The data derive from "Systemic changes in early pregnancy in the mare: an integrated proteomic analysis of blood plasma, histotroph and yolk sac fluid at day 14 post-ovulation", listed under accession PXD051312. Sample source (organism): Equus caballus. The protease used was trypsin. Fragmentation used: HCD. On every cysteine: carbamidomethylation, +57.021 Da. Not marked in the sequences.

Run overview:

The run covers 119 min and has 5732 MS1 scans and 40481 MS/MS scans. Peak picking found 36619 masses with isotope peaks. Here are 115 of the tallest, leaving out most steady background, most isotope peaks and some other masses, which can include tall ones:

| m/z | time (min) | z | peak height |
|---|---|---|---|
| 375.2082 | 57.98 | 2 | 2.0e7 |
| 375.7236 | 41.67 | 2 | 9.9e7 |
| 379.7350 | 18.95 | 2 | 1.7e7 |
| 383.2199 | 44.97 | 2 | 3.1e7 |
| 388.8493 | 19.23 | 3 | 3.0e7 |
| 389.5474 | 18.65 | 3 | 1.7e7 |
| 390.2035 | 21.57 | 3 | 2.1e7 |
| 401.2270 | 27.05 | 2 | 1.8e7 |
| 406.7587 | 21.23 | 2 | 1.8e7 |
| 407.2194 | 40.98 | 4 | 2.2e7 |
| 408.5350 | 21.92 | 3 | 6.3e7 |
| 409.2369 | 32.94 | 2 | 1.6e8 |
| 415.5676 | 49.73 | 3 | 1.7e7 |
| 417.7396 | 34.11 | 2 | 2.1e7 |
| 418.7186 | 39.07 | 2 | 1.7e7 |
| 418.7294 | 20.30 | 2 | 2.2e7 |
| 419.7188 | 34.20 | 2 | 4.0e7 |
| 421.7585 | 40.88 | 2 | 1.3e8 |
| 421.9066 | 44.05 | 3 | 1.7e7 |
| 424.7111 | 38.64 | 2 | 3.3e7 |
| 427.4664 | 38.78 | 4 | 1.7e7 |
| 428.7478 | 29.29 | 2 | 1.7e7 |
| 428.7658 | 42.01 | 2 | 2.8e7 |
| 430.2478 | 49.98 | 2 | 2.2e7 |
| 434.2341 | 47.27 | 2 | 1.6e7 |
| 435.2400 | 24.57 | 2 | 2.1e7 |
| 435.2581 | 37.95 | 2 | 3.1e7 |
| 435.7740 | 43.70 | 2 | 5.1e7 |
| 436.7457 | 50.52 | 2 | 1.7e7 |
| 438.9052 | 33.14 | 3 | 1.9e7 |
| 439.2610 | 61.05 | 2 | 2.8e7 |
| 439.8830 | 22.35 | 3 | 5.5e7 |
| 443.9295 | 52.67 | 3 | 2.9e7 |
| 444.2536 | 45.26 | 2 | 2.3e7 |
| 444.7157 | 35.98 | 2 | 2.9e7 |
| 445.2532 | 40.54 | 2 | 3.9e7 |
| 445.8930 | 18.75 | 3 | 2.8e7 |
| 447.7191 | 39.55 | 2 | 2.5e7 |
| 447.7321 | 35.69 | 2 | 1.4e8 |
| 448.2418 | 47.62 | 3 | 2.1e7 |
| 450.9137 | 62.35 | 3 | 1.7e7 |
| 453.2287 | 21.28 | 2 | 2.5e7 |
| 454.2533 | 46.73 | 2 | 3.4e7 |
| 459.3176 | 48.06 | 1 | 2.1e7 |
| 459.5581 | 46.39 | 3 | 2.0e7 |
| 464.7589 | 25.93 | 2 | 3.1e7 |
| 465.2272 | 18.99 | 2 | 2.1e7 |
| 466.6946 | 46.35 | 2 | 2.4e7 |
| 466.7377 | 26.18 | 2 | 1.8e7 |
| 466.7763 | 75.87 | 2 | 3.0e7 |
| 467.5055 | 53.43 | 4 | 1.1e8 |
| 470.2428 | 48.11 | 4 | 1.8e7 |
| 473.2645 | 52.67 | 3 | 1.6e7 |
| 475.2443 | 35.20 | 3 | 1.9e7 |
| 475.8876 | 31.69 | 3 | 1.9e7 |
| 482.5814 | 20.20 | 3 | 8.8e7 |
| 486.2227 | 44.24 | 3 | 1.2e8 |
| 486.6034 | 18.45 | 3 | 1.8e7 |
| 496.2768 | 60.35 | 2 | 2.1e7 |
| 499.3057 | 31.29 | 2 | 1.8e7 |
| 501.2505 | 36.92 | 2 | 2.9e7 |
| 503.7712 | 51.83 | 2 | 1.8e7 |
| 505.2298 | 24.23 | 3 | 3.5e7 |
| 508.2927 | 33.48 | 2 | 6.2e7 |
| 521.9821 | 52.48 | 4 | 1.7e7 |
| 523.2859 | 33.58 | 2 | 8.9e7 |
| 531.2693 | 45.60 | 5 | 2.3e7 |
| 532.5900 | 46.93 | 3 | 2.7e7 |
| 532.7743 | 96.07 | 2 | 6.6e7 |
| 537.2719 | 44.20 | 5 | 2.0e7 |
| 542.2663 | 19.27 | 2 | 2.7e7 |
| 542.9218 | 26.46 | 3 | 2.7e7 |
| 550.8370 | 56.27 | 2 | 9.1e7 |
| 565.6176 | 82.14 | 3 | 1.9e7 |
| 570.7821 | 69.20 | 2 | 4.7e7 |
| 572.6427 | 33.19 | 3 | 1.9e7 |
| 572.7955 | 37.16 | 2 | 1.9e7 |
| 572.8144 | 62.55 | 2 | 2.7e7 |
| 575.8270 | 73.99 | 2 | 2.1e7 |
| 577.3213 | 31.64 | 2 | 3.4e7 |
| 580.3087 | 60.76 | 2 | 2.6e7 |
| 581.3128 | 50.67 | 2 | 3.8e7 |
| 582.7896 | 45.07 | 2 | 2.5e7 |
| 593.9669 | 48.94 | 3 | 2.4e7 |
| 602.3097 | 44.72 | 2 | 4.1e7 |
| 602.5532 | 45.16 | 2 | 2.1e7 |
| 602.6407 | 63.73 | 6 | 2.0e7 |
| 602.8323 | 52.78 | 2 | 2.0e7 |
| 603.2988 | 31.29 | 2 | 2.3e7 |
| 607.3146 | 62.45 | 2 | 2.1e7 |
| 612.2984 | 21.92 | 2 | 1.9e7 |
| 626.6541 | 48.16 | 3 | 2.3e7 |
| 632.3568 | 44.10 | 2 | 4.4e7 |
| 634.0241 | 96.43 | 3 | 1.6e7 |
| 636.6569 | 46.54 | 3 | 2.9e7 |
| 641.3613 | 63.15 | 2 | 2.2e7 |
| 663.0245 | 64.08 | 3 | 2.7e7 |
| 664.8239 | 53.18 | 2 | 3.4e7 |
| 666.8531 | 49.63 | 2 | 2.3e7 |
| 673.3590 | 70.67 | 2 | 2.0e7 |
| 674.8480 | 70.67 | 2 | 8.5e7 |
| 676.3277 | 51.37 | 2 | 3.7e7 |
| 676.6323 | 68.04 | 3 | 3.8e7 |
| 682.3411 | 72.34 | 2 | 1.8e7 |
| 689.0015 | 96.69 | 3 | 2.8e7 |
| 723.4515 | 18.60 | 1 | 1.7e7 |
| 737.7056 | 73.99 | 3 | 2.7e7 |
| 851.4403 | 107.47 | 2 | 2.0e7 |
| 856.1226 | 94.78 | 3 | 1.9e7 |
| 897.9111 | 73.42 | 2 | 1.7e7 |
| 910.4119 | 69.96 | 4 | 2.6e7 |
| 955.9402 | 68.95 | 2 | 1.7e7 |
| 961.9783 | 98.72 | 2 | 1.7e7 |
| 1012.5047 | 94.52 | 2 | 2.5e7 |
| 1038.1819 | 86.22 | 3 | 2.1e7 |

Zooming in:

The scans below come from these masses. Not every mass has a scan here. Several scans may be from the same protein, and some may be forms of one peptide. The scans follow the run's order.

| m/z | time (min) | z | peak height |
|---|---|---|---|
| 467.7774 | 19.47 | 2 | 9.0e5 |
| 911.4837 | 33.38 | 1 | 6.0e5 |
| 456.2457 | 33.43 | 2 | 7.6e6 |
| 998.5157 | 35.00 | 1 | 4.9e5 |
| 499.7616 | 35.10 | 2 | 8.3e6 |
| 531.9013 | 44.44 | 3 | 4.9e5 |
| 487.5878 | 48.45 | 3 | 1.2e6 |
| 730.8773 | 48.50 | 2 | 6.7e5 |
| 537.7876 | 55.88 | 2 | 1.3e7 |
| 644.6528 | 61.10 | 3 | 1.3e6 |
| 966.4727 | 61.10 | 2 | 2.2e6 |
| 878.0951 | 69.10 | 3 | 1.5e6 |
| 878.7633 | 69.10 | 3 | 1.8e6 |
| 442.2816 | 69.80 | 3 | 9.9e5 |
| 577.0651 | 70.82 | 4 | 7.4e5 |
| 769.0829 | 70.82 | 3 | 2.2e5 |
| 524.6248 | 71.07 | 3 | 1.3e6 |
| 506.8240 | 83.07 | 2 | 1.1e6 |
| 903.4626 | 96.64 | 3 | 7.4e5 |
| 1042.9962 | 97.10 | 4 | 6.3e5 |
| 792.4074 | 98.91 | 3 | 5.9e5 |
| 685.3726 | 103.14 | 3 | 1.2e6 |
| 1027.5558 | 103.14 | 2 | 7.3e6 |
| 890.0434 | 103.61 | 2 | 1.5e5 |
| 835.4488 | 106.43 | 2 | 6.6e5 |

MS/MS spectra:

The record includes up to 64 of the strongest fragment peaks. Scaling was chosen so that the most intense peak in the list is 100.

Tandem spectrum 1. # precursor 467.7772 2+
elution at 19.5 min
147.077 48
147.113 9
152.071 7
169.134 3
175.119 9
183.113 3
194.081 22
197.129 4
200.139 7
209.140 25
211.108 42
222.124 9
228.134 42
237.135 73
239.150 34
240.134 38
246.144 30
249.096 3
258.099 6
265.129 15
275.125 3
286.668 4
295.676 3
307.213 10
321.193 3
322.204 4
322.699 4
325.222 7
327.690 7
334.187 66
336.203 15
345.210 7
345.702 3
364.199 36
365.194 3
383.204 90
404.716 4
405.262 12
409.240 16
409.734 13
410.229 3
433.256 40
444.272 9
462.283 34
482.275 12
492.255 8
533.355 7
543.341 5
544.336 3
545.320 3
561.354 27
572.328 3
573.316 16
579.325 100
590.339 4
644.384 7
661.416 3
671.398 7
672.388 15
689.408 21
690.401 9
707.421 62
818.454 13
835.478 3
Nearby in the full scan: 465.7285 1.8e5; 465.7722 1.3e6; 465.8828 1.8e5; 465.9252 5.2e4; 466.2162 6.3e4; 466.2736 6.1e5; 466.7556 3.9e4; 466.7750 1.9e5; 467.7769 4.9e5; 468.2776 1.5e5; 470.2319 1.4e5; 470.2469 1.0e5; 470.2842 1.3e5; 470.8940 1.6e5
Candidates: {"VQKPVHVQ": "99%"}
Explained peaks: 147.077 y1; 169.134 PV-CO internal; 197.129 PV internal; 200.139 a2; 209.140 VH-CO internal; 211.108 b2-NH3; 228.134 b2; 237.135 VH internal; 246.144 y2; 325.222 KPV internal; 334.187 PVH internal; 336.203 b6-H2O(2+); 345.210 b6(2+); 345.702 y6-NH3(2+); 365.194 y3-H2O; 383.204 y3; 409.734 y7-NH3(2+); 433.256 PVHV internal; 462.283 KPVH internal; 482.275 y4; 579.325 y5; 661.416 a6; 671.398 b6-H2O; 672.388 b6-NH3; 689.408 b6; 690.401 y6-NH3; 707.421 y6; 818.454 y7-NH3; 835.478 y7

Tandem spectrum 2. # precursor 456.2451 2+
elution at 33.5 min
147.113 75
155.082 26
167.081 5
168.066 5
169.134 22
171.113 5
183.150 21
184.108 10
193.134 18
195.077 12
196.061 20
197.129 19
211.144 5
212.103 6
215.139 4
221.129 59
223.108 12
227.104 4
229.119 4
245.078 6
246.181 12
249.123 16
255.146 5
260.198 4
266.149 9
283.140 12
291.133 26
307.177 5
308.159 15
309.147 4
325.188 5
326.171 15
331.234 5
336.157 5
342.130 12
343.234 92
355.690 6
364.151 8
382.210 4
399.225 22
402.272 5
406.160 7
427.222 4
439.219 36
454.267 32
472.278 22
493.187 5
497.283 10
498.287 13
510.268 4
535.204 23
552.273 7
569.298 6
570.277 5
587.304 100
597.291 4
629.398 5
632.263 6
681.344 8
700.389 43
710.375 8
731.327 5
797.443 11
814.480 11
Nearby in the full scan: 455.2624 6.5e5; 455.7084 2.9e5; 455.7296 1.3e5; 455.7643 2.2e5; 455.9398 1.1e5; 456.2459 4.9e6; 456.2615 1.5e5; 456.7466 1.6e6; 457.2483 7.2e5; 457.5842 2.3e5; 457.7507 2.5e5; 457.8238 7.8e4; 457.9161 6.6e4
Candidates: {"NPLDEPVK": "99%"}
Explained peaks: 147.113 y1; 169.134 PV-CO internal; 183.150 PL-CO internal; 184.108 a2; 195.077 b2-NH3; 197.129 PV internal; 211.144 PL internal; 212.103 b2; 227.104 EP internal; 229.119 LD internal; 245.078 DE internal; 246.181 y2; 307.177 b3-H2O; 308.159 b3-NH3; 325.188 b3; 326.171 PLD internal; 342.130 DEP internal; 343.234 y3; 399.225 y7(2+); 454.267 y4-H2O; 472.278 y4; 569.298 y5-H2O; 570.277 y5-NH3; 587.304 y5; 700.389 y6; 797.443 y7

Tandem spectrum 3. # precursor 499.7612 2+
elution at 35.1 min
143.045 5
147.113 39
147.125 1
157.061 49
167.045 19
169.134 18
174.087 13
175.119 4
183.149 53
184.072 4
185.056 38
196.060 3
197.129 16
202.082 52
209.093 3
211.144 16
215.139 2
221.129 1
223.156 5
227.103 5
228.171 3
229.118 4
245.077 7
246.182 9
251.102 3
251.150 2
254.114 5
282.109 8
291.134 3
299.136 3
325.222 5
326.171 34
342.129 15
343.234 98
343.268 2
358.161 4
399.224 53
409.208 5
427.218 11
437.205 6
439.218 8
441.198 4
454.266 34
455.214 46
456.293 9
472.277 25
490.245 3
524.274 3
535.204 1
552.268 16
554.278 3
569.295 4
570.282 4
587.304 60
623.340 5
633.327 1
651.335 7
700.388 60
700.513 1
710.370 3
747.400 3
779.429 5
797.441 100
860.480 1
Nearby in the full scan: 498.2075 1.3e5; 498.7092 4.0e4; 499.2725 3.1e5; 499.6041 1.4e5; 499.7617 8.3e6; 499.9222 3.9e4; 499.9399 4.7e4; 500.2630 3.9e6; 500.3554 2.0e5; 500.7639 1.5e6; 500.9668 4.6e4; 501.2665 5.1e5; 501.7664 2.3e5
Against scan 2, the neutral mass is about 87.03 Da heavier. Recurring here: that scan's y1, y2, y3, y4, y5, y6, y7 and y7(2+). Moved by the same mass: that scan's b2 to 299.136 (b3 here).
Candidates: {"SNPLDEPVK": "99%"}
Explained peaks: 147.113 y1; 169.134 PV-CO internal; 174.087 a2; 183.149 PL-CO internal; 184.072 b2-H2O; 185.056 b2-NH3; 197.129 PV internal; 202.082 b2; 209.093 EP-H2O internal; 211.144 PL internal; 227.103 EP internal; 228.171 y2-H2O; 229.118 LD internal; 245.077 DE internal; 246.182 y2; 282.109 b3-NH3; 299.136 b3; 325.222 y3-H2O; 326.171 PLD internal; 342.129 DEP internal; 343.234 y3; 358.161 LDE internal; 399.224 y7(2+); 441.198 DEPV internal; 454.266 y4-H2O; 455.214 PLDE internal; 472.277 y4; 552.268 PLDEP internal; 569.295 y5-H2O; 570.282 y5-NH3; 587.304 y5; 651.335 PLDEPV internal; 700.388 y6; 779.429 y7-H2O; 797.441 y7

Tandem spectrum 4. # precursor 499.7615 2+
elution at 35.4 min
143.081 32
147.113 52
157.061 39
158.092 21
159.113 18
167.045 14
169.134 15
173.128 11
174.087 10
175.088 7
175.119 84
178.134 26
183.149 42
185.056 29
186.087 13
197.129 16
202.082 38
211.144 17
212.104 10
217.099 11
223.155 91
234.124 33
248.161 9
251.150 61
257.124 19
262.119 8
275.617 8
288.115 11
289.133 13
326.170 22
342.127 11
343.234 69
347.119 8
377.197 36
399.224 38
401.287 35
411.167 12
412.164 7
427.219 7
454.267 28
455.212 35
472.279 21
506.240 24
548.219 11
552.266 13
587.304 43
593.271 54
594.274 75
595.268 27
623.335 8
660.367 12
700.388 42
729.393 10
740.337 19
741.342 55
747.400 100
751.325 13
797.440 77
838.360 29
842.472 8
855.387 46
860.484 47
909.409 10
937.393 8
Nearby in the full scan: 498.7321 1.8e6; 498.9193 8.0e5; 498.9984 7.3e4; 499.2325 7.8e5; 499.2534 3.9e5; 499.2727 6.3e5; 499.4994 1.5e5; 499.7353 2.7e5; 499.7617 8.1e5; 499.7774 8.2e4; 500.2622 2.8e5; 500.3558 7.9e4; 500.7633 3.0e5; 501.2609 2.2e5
Same precursor as scan 3 and at about the same time. The peaks in common include scan 3's b2, y1, y3, y4, y5, y6, y7 and y7(2+).
Candidates: {"SNPLDEPVK": "99%"}
Explained peaks: 147.113 y1; 174.087 a2; 185.056 b2-NH3; 202.082 b2; 326.170 PLD internal; 342.127 DEP internal; 343.234 y3; 399.224 y7(2+); 454.267 y4-H2O; 455.212 PLDE internal; 472.279 y4; 552.266 PLDEP internal; 587.304 y5; 700.388 y6; 797.440 y7

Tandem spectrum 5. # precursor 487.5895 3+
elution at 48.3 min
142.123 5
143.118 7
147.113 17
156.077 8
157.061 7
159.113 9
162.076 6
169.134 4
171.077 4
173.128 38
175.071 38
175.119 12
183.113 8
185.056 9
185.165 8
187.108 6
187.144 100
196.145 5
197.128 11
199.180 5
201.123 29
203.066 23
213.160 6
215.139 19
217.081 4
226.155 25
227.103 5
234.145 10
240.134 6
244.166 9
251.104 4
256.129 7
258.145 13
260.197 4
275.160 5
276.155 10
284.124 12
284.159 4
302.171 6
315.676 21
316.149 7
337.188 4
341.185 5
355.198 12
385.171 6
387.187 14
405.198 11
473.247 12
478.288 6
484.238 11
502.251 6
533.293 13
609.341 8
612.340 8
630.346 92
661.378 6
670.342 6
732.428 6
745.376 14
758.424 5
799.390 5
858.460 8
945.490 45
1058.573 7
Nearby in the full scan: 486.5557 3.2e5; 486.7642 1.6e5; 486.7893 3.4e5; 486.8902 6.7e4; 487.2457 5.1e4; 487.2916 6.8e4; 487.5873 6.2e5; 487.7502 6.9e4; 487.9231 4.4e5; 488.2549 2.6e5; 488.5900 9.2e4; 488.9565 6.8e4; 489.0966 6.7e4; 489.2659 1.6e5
Candidates: {"DSVTISLDPKEEK": "99%"}
Explained peaks: 147.113 y1; 159.113 SV-CO internal; 173.128 VT-CO internal; 175.071 a2; 183.113 VT-H2O internal; 185.056 b2-H2O; 187.108 SV internal; 187.144 TI-CO internal; 197.128 TI-H2O internal; 201.123 VT internal; 203.066 b2; 215.139 TI internal; 226.155 PK internal; 258.145 y2-H2O; 276.155 y2; 284.124 b3-H2O; 284.159 TIS-H2O internal; 302.171 TIS internal; 315.676 y5(2+); 316.149 SLD internal; 337.188 PKE-H2O internal; 341.185 DPK internal; 355.198 PKE internal; 385.171 b4-H2O; 387.187 y3-H2O; 405.198 y3; 473.247 y8(2+); 484.238 PKEE internal; 533.293 y4; 612.340 y5-H2O; 630.346 y5; 745.376 y6; 858.460 y7; 945.490 y8; 1058.573 y9

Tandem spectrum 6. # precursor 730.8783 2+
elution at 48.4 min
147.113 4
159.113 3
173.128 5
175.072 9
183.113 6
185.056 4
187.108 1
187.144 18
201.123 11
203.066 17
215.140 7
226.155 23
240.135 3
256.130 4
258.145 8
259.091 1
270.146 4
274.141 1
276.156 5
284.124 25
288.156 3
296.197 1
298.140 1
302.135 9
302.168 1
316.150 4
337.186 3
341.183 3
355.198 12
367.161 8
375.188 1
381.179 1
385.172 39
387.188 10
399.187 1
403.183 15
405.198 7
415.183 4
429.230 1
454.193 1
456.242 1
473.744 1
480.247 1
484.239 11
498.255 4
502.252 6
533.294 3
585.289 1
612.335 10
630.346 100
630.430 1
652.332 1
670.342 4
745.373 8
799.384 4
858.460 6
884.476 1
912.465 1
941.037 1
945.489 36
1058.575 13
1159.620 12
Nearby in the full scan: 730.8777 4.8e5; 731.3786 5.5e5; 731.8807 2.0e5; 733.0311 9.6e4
Same neutral mass as scan 5, in a different charge state and at about the same time. Recurring here: scan 5's y2, y3, y4, y5, y6, y7, y8 and y9.
Candidates: {"DSVTISLDPKEEK": "99%"}
Explained peaks: 147.113 y1; 159.113 SV-CO internal; 173.128 VT-CO internal; 175.072 a2; 183.113 VT-H2O internal; 185.056 b2-H2O; 187.108 SV internal; 187.144 TI-CO internal; 201.123 VT internal; 203.066 b2; 215.140 TI internal; 226.155 PK internal; 258.145 y2-H2O; 259.091 EE internal; 270.146 SVT-H2O internal; 274.141 a3; 276.156 y2; 284.124 b3-H2O; 288.156 SVT internal; 298.140 SLD-H2O internal; 302.135 b3; 316.150 SLD internal; 337.186 PKE-H2O internal; 341.183 DPK internal; 355.198 PKE internal; 375.188 a4; 385.172 b4-H2O; 387.188 y3-H2O; 403.183 b4; 405.198 y3; 484.239 PKEE internal; 498.255 b5-H2O; 533.294 y4; 585.289 b6-H2O; 612.335 y5-H2O; 630.346 y5; 745.373 y6; 858.460 y7; 945.489 y8; 1058.575 y9; 1159.620 y10

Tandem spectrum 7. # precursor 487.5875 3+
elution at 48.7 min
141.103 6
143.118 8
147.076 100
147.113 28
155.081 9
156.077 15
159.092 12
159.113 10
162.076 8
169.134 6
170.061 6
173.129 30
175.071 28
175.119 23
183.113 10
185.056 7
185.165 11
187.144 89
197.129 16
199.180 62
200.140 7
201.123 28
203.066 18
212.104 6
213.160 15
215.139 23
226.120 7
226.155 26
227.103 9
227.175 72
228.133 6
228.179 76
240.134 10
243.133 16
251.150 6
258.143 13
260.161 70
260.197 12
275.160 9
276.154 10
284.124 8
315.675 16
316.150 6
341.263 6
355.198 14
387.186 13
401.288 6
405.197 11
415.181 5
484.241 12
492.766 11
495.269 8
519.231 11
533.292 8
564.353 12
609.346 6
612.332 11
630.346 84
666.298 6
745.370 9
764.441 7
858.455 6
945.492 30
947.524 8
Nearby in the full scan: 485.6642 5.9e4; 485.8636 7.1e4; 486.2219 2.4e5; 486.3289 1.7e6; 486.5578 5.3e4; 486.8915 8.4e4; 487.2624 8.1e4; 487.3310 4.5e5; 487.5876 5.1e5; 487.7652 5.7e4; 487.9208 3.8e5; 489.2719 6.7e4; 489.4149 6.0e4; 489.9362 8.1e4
The same neutral mass as scan 6, at another charge and at about the same time. The peaks in common include that scan's y1, y2, y3, y4, y5, y6, y7 and y8.
Candidates: {"DSVTISLDPKEEK": "99%"}
Explained peaks: 147.113 y1; 175.071 a2; 185.056 b2-H2O; 203.066 b2; 258.143 y2-H2O; 276.154 y2; 284.124 b3-H2O; 315.675 y5(2+); 316.150 SLD internal; 355.198 PKE internal; 387.186 y3-H2O; 405.197 y3; 484.241 PKEE internal; 533.292 y4; 612.332 y5-H2O; 630.346 y5; 745.370 y6; 858.455 y7; 945.492 y8

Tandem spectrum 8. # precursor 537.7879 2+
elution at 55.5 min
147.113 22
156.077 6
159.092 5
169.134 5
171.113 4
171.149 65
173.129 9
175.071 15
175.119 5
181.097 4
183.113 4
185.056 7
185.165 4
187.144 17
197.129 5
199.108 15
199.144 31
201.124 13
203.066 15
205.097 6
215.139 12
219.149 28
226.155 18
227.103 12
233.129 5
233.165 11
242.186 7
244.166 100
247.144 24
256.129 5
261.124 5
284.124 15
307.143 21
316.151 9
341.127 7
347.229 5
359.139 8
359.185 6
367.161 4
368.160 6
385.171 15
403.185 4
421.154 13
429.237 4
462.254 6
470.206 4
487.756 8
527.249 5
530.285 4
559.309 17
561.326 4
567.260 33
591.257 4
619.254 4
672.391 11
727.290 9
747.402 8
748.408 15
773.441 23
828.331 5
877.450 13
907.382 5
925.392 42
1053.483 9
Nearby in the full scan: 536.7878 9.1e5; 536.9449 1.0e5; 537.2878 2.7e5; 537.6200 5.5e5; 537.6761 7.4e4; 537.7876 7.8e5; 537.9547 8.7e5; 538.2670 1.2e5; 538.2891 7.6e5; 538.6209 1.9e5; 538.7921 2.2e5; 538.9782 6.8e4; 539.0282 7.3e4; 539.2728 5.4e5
Compared with scan 7, this peptide measures about 386.18 Da lighter. Recurring here: that scan's b2 and y1. Moved by the same mass: that scan's y5 to 244.166 (y2 here), y8 to 559.309 (y5 here).
Candidates: {"DSVTISLDPK": "99%"}
Explained peaks: 147.113 y1; 175.071 a2; 185.056 b2-H2O; 203.066 b2; 226.155 y2-H2O; 244.166 y2; 284.124 b3-H2O; 316.151 SLD internal; 385.171 b4-H2O; 403.185 b4; 429.237 ISLD internal; 559.309 y5; 672.391 y6; 773.441 y7
Likely interfering peptide: VVVFIKPTCPYCK (3+, m/z 537.62): 199.144 b2; 307.143 y2; 470.206 y3; 567.260 y4; 727.290 y5; 925.392 y7; 1053.483 y8

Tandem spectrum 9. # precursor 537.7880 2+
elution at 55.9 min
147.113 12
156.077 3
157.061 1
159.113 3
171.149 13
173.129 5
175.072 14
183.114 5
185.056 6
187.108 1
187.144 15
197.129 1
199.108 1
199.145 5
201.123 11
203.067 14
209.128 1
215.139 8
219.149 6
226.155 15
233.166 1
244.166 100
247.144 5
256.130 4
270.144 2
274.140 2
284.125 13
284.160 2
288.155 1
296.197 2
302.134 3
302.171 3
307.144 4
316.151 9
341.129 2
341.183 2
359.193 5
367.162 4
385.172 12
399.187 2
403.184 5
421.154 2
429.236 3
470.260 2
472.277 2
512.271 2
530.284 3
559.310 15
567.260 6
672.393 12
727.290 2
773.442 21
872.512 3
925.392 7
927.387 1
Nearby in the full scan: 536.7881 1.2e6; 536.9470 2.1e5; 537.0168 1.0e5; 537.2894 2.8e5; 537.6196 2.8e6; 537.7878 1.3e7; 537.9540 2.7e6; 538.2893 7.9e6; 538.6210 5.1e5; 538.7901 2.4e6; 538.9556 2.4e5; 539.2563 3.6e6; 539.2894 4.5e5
Same precursor as scan 8 and at about the same time. Shared peaks include scan 8's b2, b4, y1, y2, y5, y6 and y7.
Candidates: {"DSVTISLDPK": "99%"}
Explained peaks: 147.113 y1; 159.113 SV-CO internal; 173.129 VT-CO internal; 175.072 a2; 183.114 VT-H2O internal; 185.056 b2-H2O; 187.108 SV internal; 187.144 TI-CO internal; 197.129 TI-H2O internal; 201.123 VT internal; 203.067 b2; 215.139 TI internal; 226.155 y2-H2O; 244.166 y2; 270.144 SVT-H2O internal; 274.140 a3; 284.125 b3-H2O; 284.160 TIS-H2O internal; 288.155 SVT internal; 302.134 b3; 302.171 TIS internal; 316.151 SLD internal; 341.183 y3-H2O; 359.193 y3; 385.172 b4-H2O; 403.184 b4; 429.236 ISLD internal; 472.277 y4; 559.310 y5; 672.393 y6; 773.442 y7; 872.512 y8

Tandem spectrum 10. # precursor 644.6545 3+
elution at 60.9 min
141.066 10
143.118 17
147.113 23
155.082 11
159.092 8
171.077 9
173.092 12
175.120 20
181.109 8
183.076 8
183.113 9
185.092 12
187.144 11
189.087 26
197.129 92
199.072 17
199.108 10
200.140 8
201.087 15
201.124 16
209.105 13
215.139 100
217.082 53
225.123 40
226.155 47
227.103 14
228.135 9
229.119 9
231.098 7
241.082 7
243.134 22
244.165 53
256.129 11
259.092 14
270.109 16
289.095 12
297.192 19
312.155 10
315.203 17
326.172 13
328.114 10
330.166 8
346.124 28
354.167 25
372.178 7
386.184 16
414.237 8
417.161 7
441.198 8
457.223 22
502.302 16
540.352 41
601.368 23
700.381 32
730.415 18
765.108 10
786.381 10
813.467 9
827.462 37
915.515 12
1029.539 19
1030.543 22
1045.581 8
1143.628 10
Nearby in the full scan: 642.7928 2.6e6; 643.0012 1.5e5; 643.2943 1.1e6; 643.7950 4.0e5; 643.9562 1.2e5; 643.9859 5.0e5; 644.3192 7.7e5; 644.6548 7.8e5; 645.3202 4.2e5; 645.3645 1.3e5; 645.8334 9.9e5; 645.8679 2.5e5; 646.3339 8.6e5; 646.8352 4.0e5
Candidates: {"TTAVCQVTDEPEVVVER": "90%"}
Explained peaks: 175.120 y1; 185.092 b2-H2O; 256.129 b3-H2O; 414.237 y7(2+); 502.302 y4; 601.368 y5; 730.415 y6; 827.462 y7
Likely interfering peptide: ELEASEELDTICPKAPK (3+, m/z 643.99): 147.113 y1; 243.134 b2; 244.165 y2; 315.203 y3; 372.178 b3; 540.352 y5; 700.381 y6; 813.467 y7; 1029.539 y9

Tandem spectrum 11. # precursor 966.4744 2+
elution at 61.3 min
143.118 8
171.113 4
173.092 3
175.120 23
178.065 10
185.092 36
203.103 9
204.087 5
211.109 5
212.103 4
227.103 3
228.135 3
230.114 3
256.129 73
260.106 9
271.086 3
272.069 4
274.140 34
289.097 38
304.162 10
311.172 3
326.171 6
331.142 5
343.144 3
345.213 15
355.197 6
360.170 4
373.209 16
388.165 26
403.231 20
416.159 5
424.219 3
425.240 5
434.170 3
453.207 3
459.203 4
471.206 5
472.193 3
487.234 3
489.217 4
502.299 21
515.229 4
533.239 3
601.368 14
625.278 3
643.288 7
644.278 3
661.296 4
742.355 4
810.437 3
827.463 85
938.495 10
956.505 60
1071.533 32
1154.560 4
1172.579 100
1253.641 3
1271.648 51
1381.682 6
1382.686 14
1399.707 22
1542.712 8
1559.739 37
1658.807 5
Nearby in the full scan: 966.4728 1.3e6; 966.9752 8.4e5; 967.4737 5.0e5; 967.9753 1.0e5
The same neutral mass as scan 10, in a different charge state and at about the same time. The peaks in common include that scan's y1, y4, y5 and y7.
Candidates: {"TTAVCQVTDEPEVVVER": "99%"}
Explained peaks: 143.118 AV-CO internal; 171.113 AV internal; 173.092 TA internal; 175.120 y1; 185.092 b2-H2O; 203.103 b2; 227.103 EP internal; 228.135 QV internal; 256.129 b3-H2O; 260.106 VC internal; 274.140 b3; 289.097 CQ internal; 304.162 y2; 326.171 PEV internal; 331.142 AVC internal; 345.213 a4; 355.197 b4-H2O; 373.209 b4; 388.165 VCQ internal; 403.231 y3; 425.240 PEVV internal; 459.203 AVCQ internal; 487.234 VCQV internal; 502.299 y4; 515.229 b5-H2O; 533.239 b5; 601.368 y5; 643.288 b6-H2O; 661.296 b6; 742.355 b7-H2O; 810.437 y7-NH3; 827.463 y7; 938.495 y8-H2O; 956.505 y8; 1071.533 y9; 1154.560 y10-H2O; 1172.579 y10; 1253.641 y11-H2O; 1271.648 y11; 1382.686 y12-NH3; 1399.707 y12; 1542.712 y13-NH3; 1559.739 y13; 1658.807 y14

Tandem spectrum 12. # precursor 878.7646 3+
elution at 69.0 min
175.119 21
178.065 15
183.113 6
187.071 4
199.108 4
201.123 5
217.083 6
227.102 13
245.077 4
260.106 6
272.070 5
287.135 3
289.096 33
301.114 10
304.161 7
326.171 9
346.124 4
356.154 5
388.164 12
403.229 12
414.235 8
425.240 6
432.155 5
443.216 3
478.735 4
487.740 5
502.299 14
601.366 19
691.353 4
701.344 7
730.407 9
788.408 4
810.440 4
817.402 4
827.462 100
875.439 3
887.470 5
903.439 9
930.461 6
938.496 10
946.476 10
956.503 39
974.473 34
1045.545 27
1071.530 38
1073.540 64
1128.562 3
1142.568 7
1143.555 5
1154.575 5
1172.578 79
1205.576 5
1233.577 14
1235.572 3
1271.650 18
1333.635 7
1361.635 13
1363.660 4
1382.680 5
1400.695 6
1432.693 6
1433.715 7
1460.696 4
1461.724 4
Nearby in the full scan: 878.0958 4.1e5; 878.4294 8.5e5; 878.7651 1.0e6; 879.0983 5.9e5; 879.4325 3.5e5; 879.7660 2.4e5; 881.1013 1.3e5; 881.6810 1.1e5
Candidates: {"ADNMIRTTAVCQVTDEPEVVVER picked at isotope +2": "99%"}
Explained peaks: 175.119 y1; 183.113 VT-H2O internal; 187.071 b2; 199.108 EP-CO internal; 201.123 VT internal; 217.083 TD internal; 227.102 EP internal; 245.077 DE internal; 260.106 VC internal; 287.135 y2-NH3; 289.096 CQ internal; 301.114 b3; 304.161 y2; 326.171 PEV internal; 346.124 TDE internal; 388.164 VCQ internal; 403.229 y3; 414.235 y7(2+); 425.240 PEVV internal; 432.155 b4; 443.216 b8-H2O(2+); 478.735 b9-H2O(2+); 487.740 b9(2+); 502.299 y4; 601.366 y5; 691.353 y12-H2O(2+); 701.344 b6; 730.407 y6; 810.440 y7-NH3; 827.462 y7; 875.439 a8; 903.439 b8; 938.496 y8-H2O; 946.476 a9; 956.503 y8; 974.473 b9; 1045.545 a10; 1071.530 y9; 1073.540 b10; 1154.575 y10-H2O; 1172.578 y10; 1205.576 a11; 1233.577 b11; 1271.650 y11; 1333.635 a12; 1361.635 b12; 1382.680 y12-NH3; 1460.696 b13

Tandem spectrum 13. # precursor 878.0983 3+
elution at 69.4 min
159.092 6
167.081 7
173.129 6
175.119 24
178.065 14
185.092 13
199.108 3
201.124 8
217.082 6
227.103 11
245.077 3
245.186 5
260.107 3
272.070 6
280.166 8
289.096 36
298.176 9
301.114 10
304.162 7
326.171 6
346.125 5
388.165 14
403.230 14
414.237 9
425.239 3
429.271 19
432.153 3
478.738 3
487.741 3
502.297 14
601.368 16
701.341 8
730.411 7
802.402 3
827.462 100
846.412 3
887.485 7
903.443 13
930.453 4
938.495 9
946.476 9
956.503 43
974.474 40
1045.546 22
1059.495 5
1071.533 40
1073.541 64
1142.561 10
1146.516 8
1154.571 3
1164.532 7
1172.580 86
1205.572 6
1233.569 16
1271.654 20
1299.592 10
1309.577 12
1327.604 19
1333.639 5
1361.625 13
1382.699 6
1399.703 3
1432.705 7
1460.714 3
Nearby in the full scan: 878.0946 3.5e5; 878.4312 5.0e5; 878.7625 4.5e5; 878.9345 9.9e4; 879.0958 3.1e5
Compared with scan 10, the neutral mass is about 700.33 Da heavier. Recurring here: that scan's y1, y4, y5, y6, y7 and y7(2+).
Candidates: {"ADNMIRTTAVCQVTDEPEVVVER": "99%"}
Explained peaks: 173.129 VT-CO internal; 175.119 y1; 199.108 EP-CO internal; 201.124 VT internal; 217.082 TD internal; 227.103 EP internal; 245.077 DE internal; 260.107 VC internal; 289.096 CQ internal; 301.114 b3; 304.162 y2; 326.171 PEV internal; 346.125 TDE internal; 388.165 VCQ internal; 403.230 y3; 414.237 y7(2+); 425.239 PEVV internal; 432.153 b4; 478.738 b9-H2O(2+); 487.741 b9(2+); 502.297 y4; 601.368 y5; 701.341 b6; 730.411 y6; 827.462 y7; 903.443 b8; 938.495 y8-H2O; 946.476 a9; 956.503 y8; 974.474 b9; 1045.546 a10; 1071.533 y9; 1073.541 b10; 1154.571 y10-H2O; 1172.580 y10; 1205.572 a11; 1233.569 b11; 1271.654 y11; 1333.639 a12; 1361.625 b12; 1399.703 y12; 1432.705 a13; 1460.714 b13

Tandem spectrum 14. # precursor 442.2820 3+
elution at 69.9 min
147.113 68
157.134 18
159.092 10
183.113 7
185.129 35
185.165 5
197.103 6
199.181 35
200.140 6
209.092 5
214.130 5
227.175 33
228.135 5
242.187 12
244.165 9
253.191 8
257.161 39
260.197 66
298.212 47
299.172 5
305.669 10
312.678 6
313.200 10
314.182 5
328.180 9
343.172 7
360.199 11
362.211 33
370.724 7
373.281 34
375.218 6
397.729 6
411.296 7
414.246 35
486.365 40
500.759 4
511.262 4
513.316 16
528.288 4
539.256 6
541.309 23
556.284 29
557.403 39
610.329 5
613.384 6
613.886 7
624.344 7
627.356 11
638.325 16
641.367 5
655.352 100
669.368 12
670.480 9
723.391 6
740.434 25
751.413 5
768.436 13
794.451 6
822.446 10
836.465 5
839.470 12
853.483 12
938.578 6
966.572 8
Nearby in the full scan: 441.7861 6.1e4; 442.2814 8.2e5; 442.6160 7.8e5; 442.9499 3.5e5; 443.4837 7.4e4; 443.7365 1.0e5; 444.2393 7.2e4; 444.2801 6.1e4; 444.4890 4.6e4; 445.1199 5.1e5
Candidates: {"VGREVNLALLLK": "99%"}
Explained peaks: 147.113 y1; 157.134 LA-CO internal; 185.129 LA internal; 199.181 LL-CO internal; 200.140 NL-CO internal; 214.130 GR internal; 227.175 LL internal; 228.135 NL internal; 242.187 y2-H2O; 260.197 y2; 298.212 LAL internal; 299.172 NLA internal; 313.200 b3; 328.180 b6(2+); 343.172 GRE internal; 373.281 y3; 411.296 LALL internal; 486.365 y4; 513.316 a5; 541.309 b5; 557.403 y5; 613.384 y11(2+); 613.886 y11(2+) 13C; 627.356 a6; 638.325 b6-NH3; 655.352 b6; 670.480 y6; 751.413 b7-NH3; 768.436 b7; 822.446 b8-NH3; 839.470 b8

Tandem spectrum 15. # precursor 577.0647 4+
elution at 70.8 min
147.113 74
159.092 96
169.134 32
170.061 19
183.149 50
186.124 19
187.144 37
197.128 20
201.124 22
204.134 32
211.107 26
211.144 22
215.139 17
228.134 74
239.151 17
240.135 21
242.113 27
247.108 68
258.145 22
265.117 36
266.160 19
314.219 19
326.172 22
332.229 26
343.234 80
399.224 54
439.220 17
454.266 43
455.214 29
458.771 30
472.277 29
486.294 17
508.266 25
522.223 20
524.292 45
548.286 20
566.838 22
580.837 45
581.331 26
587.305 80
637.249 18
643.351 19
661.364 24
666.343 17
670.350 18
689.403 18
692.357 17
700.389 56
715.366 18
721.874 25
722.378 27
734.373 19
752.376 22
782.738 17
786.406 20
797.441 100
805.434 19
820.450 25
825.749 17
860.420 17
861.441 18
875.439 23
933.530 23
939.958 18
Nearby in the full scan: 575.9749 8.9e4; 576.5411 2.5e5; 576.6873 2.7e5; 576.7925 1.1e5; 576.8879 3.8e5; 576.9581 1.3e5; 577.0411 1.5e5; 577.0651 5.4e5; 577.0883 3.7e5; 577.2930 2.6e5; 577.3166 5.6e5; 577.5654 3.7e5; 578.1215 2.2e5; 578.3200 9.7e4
Relative to scan 4, the neutral mass is about 1306.72 Da heavier. Recurring here: that scan's y1, y3, y4, y5, y6, y7 and y7(2+).
Candidates: {"VQKPVHVQMLFSNPLDEPVK": "99%"}
Explained peaks: 147.113 y1; 211.107 b2-NH3; 228.134 b2; 326.172 PLD internal; 343.234 y3; 399.224 y7(2+); 454.266 y4-H2O; 455.214 PLDE internal; 458.771 b8(2+); 472.277 y4; 524.292 b9(2+); 580.837 b10(2+); 587.305 y5; 692.357 PVHVQM internal; 700.389 y6; 797.441 y7

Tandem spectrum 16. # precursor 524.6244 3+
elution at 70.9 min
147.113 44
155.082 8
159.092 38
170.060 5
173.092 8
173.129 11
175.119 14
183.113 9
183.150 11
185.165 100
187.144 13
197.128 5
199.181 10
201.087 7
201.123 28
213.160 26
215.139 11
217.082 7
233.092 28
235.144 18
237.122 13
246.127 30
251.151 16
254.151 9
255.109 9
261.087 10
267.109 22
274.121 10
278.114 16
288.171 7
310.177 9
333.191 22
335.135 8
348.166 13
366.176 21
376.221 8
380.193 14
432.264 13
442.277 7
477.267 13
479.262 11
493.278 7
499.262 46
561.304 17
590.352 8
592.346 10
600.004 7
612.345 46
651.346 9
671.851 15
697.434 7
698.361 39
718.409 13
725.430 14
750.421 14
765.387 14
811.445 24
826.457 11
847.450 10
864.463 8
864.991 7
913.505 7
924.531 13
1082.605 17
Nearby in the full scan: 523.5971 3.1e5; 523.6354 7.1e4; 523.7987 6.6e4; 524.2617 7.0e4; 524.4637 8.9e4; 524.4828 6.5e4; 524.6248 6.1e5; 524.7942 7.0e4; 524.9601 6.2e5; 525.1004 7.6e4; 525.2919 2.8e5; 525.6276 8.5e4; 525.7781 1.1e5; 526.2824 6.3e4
Candidates: {"IVYNGTLIHEVWK": "99%"}
Explained peaks: 147.113 y1; 159.092 immonium W; 185.165 a2; 213.160 b2; 333.191 y2; 335.135 YNG internal; 348.166 HEV-H2O internal; 366.176 HEV internal; 376.221 b3; 380.193 IHE internal; 432.264 y3; 479.262 IHEV internal; 493.278 LIHE internal; 561.304 y4; 671.851 y11-NH3(2+); 698.361 y5; 811.445 y6; 924.531 y7; 1082.605 y9

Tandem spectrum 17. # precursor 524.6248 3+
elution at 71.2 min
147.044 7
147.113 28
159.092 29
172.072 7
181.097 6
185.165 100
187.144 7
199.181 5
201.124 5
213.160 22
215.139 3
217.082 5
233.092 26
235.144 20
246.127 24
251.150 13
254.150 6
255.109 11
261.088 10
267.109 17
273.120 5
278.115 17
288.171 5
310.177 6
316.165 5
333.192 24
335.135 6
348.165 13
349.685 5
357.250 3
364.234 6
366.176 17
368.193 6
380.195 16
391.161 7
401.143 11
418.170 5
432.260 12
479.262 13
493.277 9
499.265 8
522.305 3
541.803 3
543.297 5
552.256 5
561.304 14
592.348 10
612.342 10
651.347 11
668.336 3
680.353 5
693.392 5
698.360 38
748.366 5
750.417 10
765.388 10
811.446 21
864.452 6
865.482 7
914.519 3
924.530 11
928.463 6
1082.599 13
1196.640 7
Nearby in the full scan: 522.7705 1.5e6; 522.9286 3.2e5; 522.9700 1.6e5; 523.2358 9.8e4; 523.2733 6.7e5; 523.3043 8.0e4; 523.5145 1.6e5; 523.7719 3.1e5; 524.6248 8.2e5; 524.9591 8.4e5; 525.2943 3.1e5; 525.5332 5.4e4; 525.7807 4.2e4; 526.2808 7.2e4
The same precursor as scan 16 and at about the same time. Shared peaks include scan 16's y1, y2, y3, y4, y5, y6, y7 and y9.
Candidates: {"IVYNGTLIHEVWK": "99%"}
Explained peaks: 147.113 y1; 159.092 immonium W; 172.072 NG internal; 185.165 a2; 187.144 TL-CO internal; 213.160 b2; 215.139 TL internal; 251.150 IH internal; 255.109 NGT-H2O internal; 267.109 HE internal; 273.120 NGT internal; 278.115 YN internal; 316.165 y2-NH3; 333.192 y2; 335.135 YNG internal; 348.165 HEV-H2O internal; 349.685 y5(2+); 364.234 LIH internal; 366.176 HEV internal; 380.195 IHE internal; 432.260 y3; 479.262 IHEV internal; 493.277 LIHE internal; 541.803 y9(2+); 543.297 y4-H2O; 552.256 HEVW internal; 561.304 y4; 680.353 y11(2+); 698.360 y5; 811.446 y6; 924.530 y7; 1082.599 y9; 1196.640 y10

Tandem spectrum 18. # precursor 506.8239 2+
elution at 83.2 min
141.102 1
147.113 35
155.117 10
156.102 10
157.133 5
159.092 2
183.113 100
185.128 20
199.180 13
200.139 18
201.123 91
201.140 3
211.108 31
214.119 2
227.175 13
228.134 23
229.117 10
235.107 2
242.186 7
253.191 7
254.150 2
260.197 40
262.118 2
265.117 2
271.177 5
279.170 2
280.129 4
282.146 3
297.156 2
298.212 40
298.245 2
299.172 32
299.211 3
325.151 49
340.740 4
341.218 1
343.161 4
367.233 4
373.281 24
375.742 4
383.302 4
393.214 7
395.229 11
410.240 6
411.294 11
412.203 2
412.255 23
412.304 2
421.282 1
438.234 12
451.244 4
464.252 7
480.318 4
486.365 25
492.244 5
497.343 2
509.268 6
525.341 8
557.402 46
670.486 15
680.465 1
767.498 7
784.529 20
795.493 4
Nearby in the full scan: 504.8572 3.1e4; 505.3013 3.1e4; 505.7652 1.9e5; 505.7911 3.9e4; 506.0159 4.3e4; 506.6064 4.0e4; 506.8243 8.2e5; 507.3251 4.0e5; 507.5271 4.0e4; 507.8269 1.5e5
Relative to scan 14, the neutral mass is about 312.19 Da lighter. Shared peaks include that scan's y1, y2, y3, y4, y5 and y6. Shifted by that mass: that scan's b5 to 229.117 (b2 here), b6 to 343.161 (b3 here).
Candidates: {"EVNLALLLK": "99%"}
Explained peaks: 147.113 y1; 157.133 LA-CO internal; 185.128 LA internal; 199.180 LL-CO internal; 200.139 NL-CO internal; 201.123 a2; 211.108 b2-H2O; 214.119 VN internal; 227.175 LL internal; 228.134 NL internal; 229.117 b2; 242.186 y2-H2O; 260.197 y2; 298.212 LAL internal; 299.172 NLA internal; 325.151 b3-H2O; 343.161 b3; 373.281 y3; 411.294 LALL internal; 412.255 NLAL internal; 438.234 b4-H2O; 486.365 y4; 509.268 b5-H2O; 557.402 y5; 670.486 y6; 767.498 y7-NH3; 784.529 y7

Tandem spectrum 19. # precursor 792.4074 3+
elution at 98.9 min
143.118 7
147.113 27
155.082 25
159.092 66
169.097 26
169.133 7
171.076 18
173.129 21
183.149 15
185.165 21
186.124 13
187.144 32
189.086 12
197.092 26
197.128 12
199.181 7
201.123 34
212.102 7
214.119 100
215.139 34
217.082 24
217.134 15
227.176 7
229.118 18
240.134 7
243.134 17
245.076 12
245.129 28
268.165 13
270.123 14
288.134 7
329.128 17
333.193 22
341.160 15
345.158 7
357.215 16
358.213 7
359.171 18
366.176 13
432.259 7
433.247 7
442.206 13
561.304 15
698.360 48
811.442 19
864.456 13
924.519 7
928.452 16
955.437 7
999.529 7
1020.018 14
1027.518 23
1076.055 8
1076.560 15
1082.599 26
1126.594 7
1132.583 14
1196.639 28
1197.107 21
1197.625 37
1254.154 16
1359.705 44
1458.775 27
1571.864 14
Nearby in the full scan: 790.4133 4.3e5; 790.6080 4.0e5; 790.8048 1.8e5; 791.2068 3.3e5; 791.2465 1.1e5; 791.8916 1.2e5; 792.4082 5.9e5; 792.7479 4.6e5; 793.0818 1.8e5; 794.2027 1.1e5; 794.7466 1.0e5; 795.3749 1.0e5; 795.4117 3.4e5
Relative to scan 17, this peptide measures about 803.35 Da heavier. The peaks in common include that scan's y2, y3, y4, y5, y6, y7, y9 and y10.
Candidates: {"VNMTAWTIVYNGTLIHEVWK": "90%"}
Explained peaks: 147.113 y1; 159.092 immonium W; 186.124 a2; 187.144 TI-CO internal; 197.092 b2-NH3; 197.128 TI-H2O internal; 199.181 LI-CO internal; 201.123 EV-CO internal; 214.119 b2; 215.139 TI internal; 227.176 LI internal; 229.118 EV internal; 270.123 WT-H2O internal; 288.134 WT internal; 333.193 y2; 341.160 TAW-H2O internal; 345.158 b3; 359.171 TAW internal; 366.176 HEV internal; 432.259 y3; 561.304 y4; 698.360 y5; 811.442 y6; 924.519 y7; 1082.599 y9; 1196.639 y10; 1359.705 y11; 1458.775 y12; 1571.864 y13

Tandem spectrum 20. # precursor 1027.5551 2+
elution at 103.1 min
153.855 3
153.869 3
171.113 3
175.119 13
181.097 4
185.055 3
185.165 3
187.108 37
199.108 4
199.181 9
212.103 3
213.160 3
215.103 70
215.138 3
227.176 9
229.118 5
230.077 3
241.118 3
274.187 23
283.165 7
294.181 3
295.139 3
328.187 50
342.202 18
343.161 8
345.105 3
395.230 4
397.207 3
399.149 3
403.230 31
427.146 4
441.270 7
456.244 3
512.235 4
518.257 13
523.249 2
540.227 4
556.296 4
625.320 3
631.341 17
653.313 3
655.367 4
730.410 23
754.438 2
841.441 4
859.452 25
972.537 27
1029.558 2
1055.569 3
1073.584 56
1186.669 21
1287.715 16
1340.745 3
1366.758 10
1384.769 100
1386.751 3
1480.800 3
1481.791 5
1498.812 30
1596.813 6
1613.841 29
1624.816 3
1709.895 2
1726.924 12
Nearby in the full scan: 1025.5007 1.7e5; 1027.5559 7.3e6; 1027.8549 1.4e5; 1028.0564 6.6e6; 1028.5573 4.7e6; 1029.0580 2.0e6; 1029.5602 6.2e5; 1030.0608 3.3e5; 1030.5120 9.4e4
Candidates: {"DVILDNPTLTLEVLDEVR": "99%"}
Explained peaks: 171.113 PT-CO internal; 175.119 y1; 181.097 PT-H2O internal; 185.165 VI-CO internal; 187.108 a2; 199.108 PT internal; 199.181 IL-CO internal; 212.103 NP internal; 213.160 VI internal; 215.103 b2; 215.138 TL internal; 227.176 IL internal; 229.118 LD internal; 230.077 DN internal; 274.187 y2; 328.187 b3; 342.202 ILD internal; 343.161 LDN internal; 403.230 y3; 441.270 b4; 456.244 ILDN internal; 518.257 y4; 556.296 b5; 631.341 y5; 653.313 b6-NH3; 655.367 PTLTLE internal; 730.410 y6; 841.441 y7-H2O; 859.452 y7; 972.537 y8; 1055.569 y9-H2O; 1073.584 y9; 1186.669 y10; 1287.715 y11; 1366.758 y12-H2O; 1384.769 y12; 1480.800 y13-H2O; 1481.791 y13-NH3; 1498.812 y13; 1596.813 y14-NH3; 1613.841 y14; 1709.895 y15-NH3; 1726.924 y15

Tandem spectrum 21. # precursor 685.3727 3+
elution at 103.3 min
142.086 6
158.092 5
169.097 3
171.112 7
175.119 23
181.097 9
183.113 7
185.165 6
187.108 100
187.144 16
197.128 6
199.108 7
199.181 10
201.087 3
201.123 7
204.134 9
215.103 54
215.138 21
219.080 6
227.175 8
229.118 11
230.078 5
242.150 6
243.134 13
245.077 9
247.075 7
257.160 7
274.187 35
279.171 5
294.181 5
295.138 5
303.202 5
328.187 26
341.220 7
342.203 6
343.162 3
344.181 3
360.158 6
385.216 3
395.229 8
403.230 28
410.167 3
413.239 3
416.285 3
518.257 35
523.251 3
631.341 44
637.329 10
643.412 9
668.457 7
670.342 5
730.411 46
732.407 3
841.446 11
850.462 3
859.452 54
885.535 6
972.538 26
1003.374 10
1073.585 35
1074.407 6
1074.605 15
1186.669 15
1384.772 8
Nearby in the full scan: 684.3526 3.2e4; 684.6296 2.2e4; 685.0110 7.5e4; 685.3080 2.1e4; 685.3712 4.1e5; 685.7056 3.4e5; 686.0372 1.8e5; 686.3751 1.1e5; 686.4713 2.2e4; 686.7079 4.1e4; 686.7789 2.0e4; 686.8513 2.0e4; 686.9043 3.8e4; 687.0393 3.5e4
Same neutral mass as scan 20, at another charge and at about the same time. The peaks in common include that scan's y4, y5, y6, y7, y8, y9, y10 and y12.
Candidates: {"DVILDNPTLTLEVLDEVR": "99%"}
Explained peaks: 158.092 y1-NH3; 171.112 PT-CO internal; 175.119 y1; 181.097 PT-H2O internal; 187.108 a2; 187.144 TL-CO internal; 197.128 TL-H2O internal; 199.108 PT internal; 199.181 IL-CO internal; 201.123 LD-CO internal; 215.103 b2; 215.138 TL internal; 227.175 IL internal; 229.118 LD internal; 230.078 DN internal; 243.134 LE internal; 245.077 DE internal; 257.160 y2-NH3; 274.187 y2; 328.187 b3; 342.203 ILD internal; 343.162 LDN internal; 344.181 TLE internal; 385.216 y3-H2O; 403.230 y3; 413.239 PTLT internal; 518.257 y4; 631.341 y5; 670.342 b6; 730.411 y6; 841.446 y7-H2O; 859.452 y7; 972.538 y8; 1073.585 y9; 1186.669 y10; 1384.772 y12

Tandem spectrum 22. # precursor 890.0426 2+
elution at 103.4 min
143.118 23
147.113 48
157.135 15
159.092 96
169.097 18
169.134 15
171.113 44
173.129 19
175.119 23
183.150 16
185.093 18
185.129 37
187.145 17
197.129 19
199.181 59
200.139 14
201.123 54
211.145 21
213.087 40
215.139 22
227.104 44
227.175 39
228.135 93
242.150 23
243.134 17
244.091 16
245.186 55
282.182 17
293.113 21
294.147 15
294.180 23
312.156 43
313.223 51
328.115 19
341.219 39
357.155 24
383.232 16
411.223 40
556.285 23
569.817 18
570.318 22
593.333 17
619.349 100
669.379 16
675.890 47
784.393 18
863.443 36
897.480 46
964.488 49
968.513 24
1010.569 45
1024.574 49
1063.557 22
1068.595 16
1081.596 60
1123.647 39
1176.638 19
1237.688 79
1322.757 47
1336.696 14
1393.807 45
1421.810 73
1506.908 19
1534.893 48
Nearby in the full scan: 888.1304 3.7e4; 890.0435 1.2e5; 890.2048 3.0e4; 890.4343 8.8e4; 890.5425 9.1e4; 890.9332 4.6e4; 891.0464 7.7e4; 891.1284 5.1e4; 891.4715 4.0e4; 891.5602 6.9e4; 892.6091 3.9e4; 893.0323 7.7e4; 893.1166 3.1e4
Candidates: {"VAGILEVGREVNLALLL": "99%"}
Explained peaks: 143.118 a2; 171.113 b2; 200.139 a3; 227.175 y2-H2O; 228.135 b3; 242.150 AGI internal; 245.186 y2; 313.223 a4; 341.219 b4; 619.349 b12(2+); 675.890 b13(2+); 1024.574 b10; 1123.647 b11; 1237.688 b12; 1393.807 a14; 1421.810 b14; 1506.908 a15; 1534.893 b15

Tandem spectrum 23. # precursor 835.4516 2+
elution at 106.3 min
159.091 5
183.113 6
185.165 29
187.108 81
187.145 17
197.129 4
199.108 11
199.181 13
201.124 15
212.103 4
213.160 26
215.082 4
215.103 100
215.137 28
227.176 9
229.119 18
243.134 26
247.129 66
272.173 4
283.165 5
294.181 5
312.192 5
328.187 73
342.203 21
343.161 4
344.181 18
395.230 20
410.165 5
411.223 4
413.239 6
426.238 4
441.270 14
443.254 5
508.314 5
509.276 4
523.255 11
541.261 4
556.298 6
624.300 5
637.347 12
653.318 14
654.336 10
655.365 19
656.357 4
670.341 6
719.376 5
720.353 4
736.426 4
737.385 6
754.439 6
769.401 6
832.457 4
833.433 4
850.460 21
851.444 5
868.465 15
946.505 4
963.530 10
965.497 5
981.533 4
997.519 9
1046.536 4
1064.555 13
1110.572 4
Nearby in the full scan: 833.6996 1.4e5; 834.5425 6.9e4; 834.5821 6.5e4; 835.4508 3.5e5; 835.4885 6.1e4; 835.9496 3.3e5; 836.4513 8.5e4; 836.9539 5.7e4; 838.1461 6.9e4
Relative to scan 20, this peptide measures about 384.21 Da lighter. Shared peaks include that scan's b2, b3, b4 and b5. Moved by the same mass: scan 20's y5 to 247.129 (y2 here).
Candidates: {"DVILDNPTLTLEVLD": "99%"}
Explained peaks: 185.165 VI-CO internal; 187.108 a2; 187.145 TL-CO internal; 197.129 TL-H2O internal; 199.108 PT internal; 199.181 IL-CO internal; 212.103 NP internal; 213.160 VI internal; 215.103 b2; 215.137 TL internal; 227.176 IL internal; 229.119 y2-H2O; 243.134 LE internal; 247.129 y2; 294.181 PTL-H2O internal; 312.192 PTL internal; 328.187 b3; 342.203 ILD internal; 343.161 LDN internal; 344.181 TLE internal; 413.239 PTLT internal; 426.238 NPTL internal; 441.270 b4; 556.298 b5; 653.318 b6-NH3; 655.365 PTLTLE internal; 670.341 b6; 981.533 b9; 1064.555 b10-H2O

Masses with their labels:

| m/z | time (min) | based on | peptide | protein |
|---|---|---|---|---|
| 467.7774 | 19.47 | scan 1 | VQKPVHVQ | TGM3 |
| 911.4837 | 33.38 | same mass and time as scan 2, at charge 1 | NPLDEPVK | TGM3 |
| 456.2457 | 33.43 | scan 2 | NPLDEPVK | TGM3 |
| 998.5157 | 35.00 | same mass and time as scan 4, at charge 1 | SNPLDEPVK | TGM3 |
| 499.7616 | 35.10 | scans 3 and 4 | SNPLDEPVK | TGM3 |
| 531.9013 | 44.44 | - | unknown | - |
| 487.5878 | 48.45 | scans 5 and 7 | DSVTISLDPKEEK | TGM3 |
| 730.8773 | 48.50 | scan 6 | DSVTISLDPKEEK | TGM3 |
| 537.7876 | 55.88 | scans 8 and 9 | DSVTISLDPK | TGM3 |
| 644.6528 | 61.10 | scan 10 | TTAVCQVTDEPEVVVER | TGM3 |
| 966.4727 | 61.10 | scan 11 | TTAVCQVTDEPEVVVER | TGM3 |
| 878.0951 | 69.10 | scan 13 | ADNMIRTTAVCQVTDEPEVVVER | TGM3 |
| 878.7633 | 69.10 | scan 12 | ADNMIRTTAVCQVTDEPEVVVER picked at isotope +2 | TGM3 |
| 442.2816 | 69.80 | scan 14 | VGREVNLALLLK | TGM3 |
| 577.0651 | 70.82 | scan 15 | VQKPVHVQMLFSNPLDEPVK | TGM3 |
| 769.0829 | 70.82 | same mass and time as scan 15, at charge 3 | VQKPVHVQMLFSNPLDEPVK | TGM3 |
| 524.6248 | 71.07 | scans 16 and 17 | IVYNGTLIHEVWK | TGM3 |
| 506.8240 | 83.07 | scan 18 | EVNLALLLK | TGM3 |
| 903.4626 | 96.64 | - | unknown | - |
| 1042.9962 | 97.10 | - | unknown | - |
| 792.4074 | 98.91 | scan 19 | VNMTAWTIVYNGTLIHEVWK | TGM3 |
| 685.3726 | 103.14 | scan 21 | DVILDNPTLTLEVLDEVR | TGM3 |
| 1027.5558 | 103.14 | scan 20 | DVILDNPTLTLEVLDEVR | TGM3 |
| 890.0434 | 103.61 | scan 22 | VAGILEVGREVNLALLL | TGM3 |
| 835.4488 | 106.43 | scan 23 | DVILDNPTLTLEVLD | TGM3 |

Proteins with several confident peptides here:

- Scans 1, 2, 3, 4, 5, 6, 7, 8, 9, 10, 11, 12, 13, 14, 15, 16, 17, 18, 19, 20, 21, 22 and 23: 15 peptides of protein-glutamine gamma-glutamyltransferase (TGM3, F6YMM5). These scans cover residues 490-507, 518-550 and 567-627 of its 694 residues.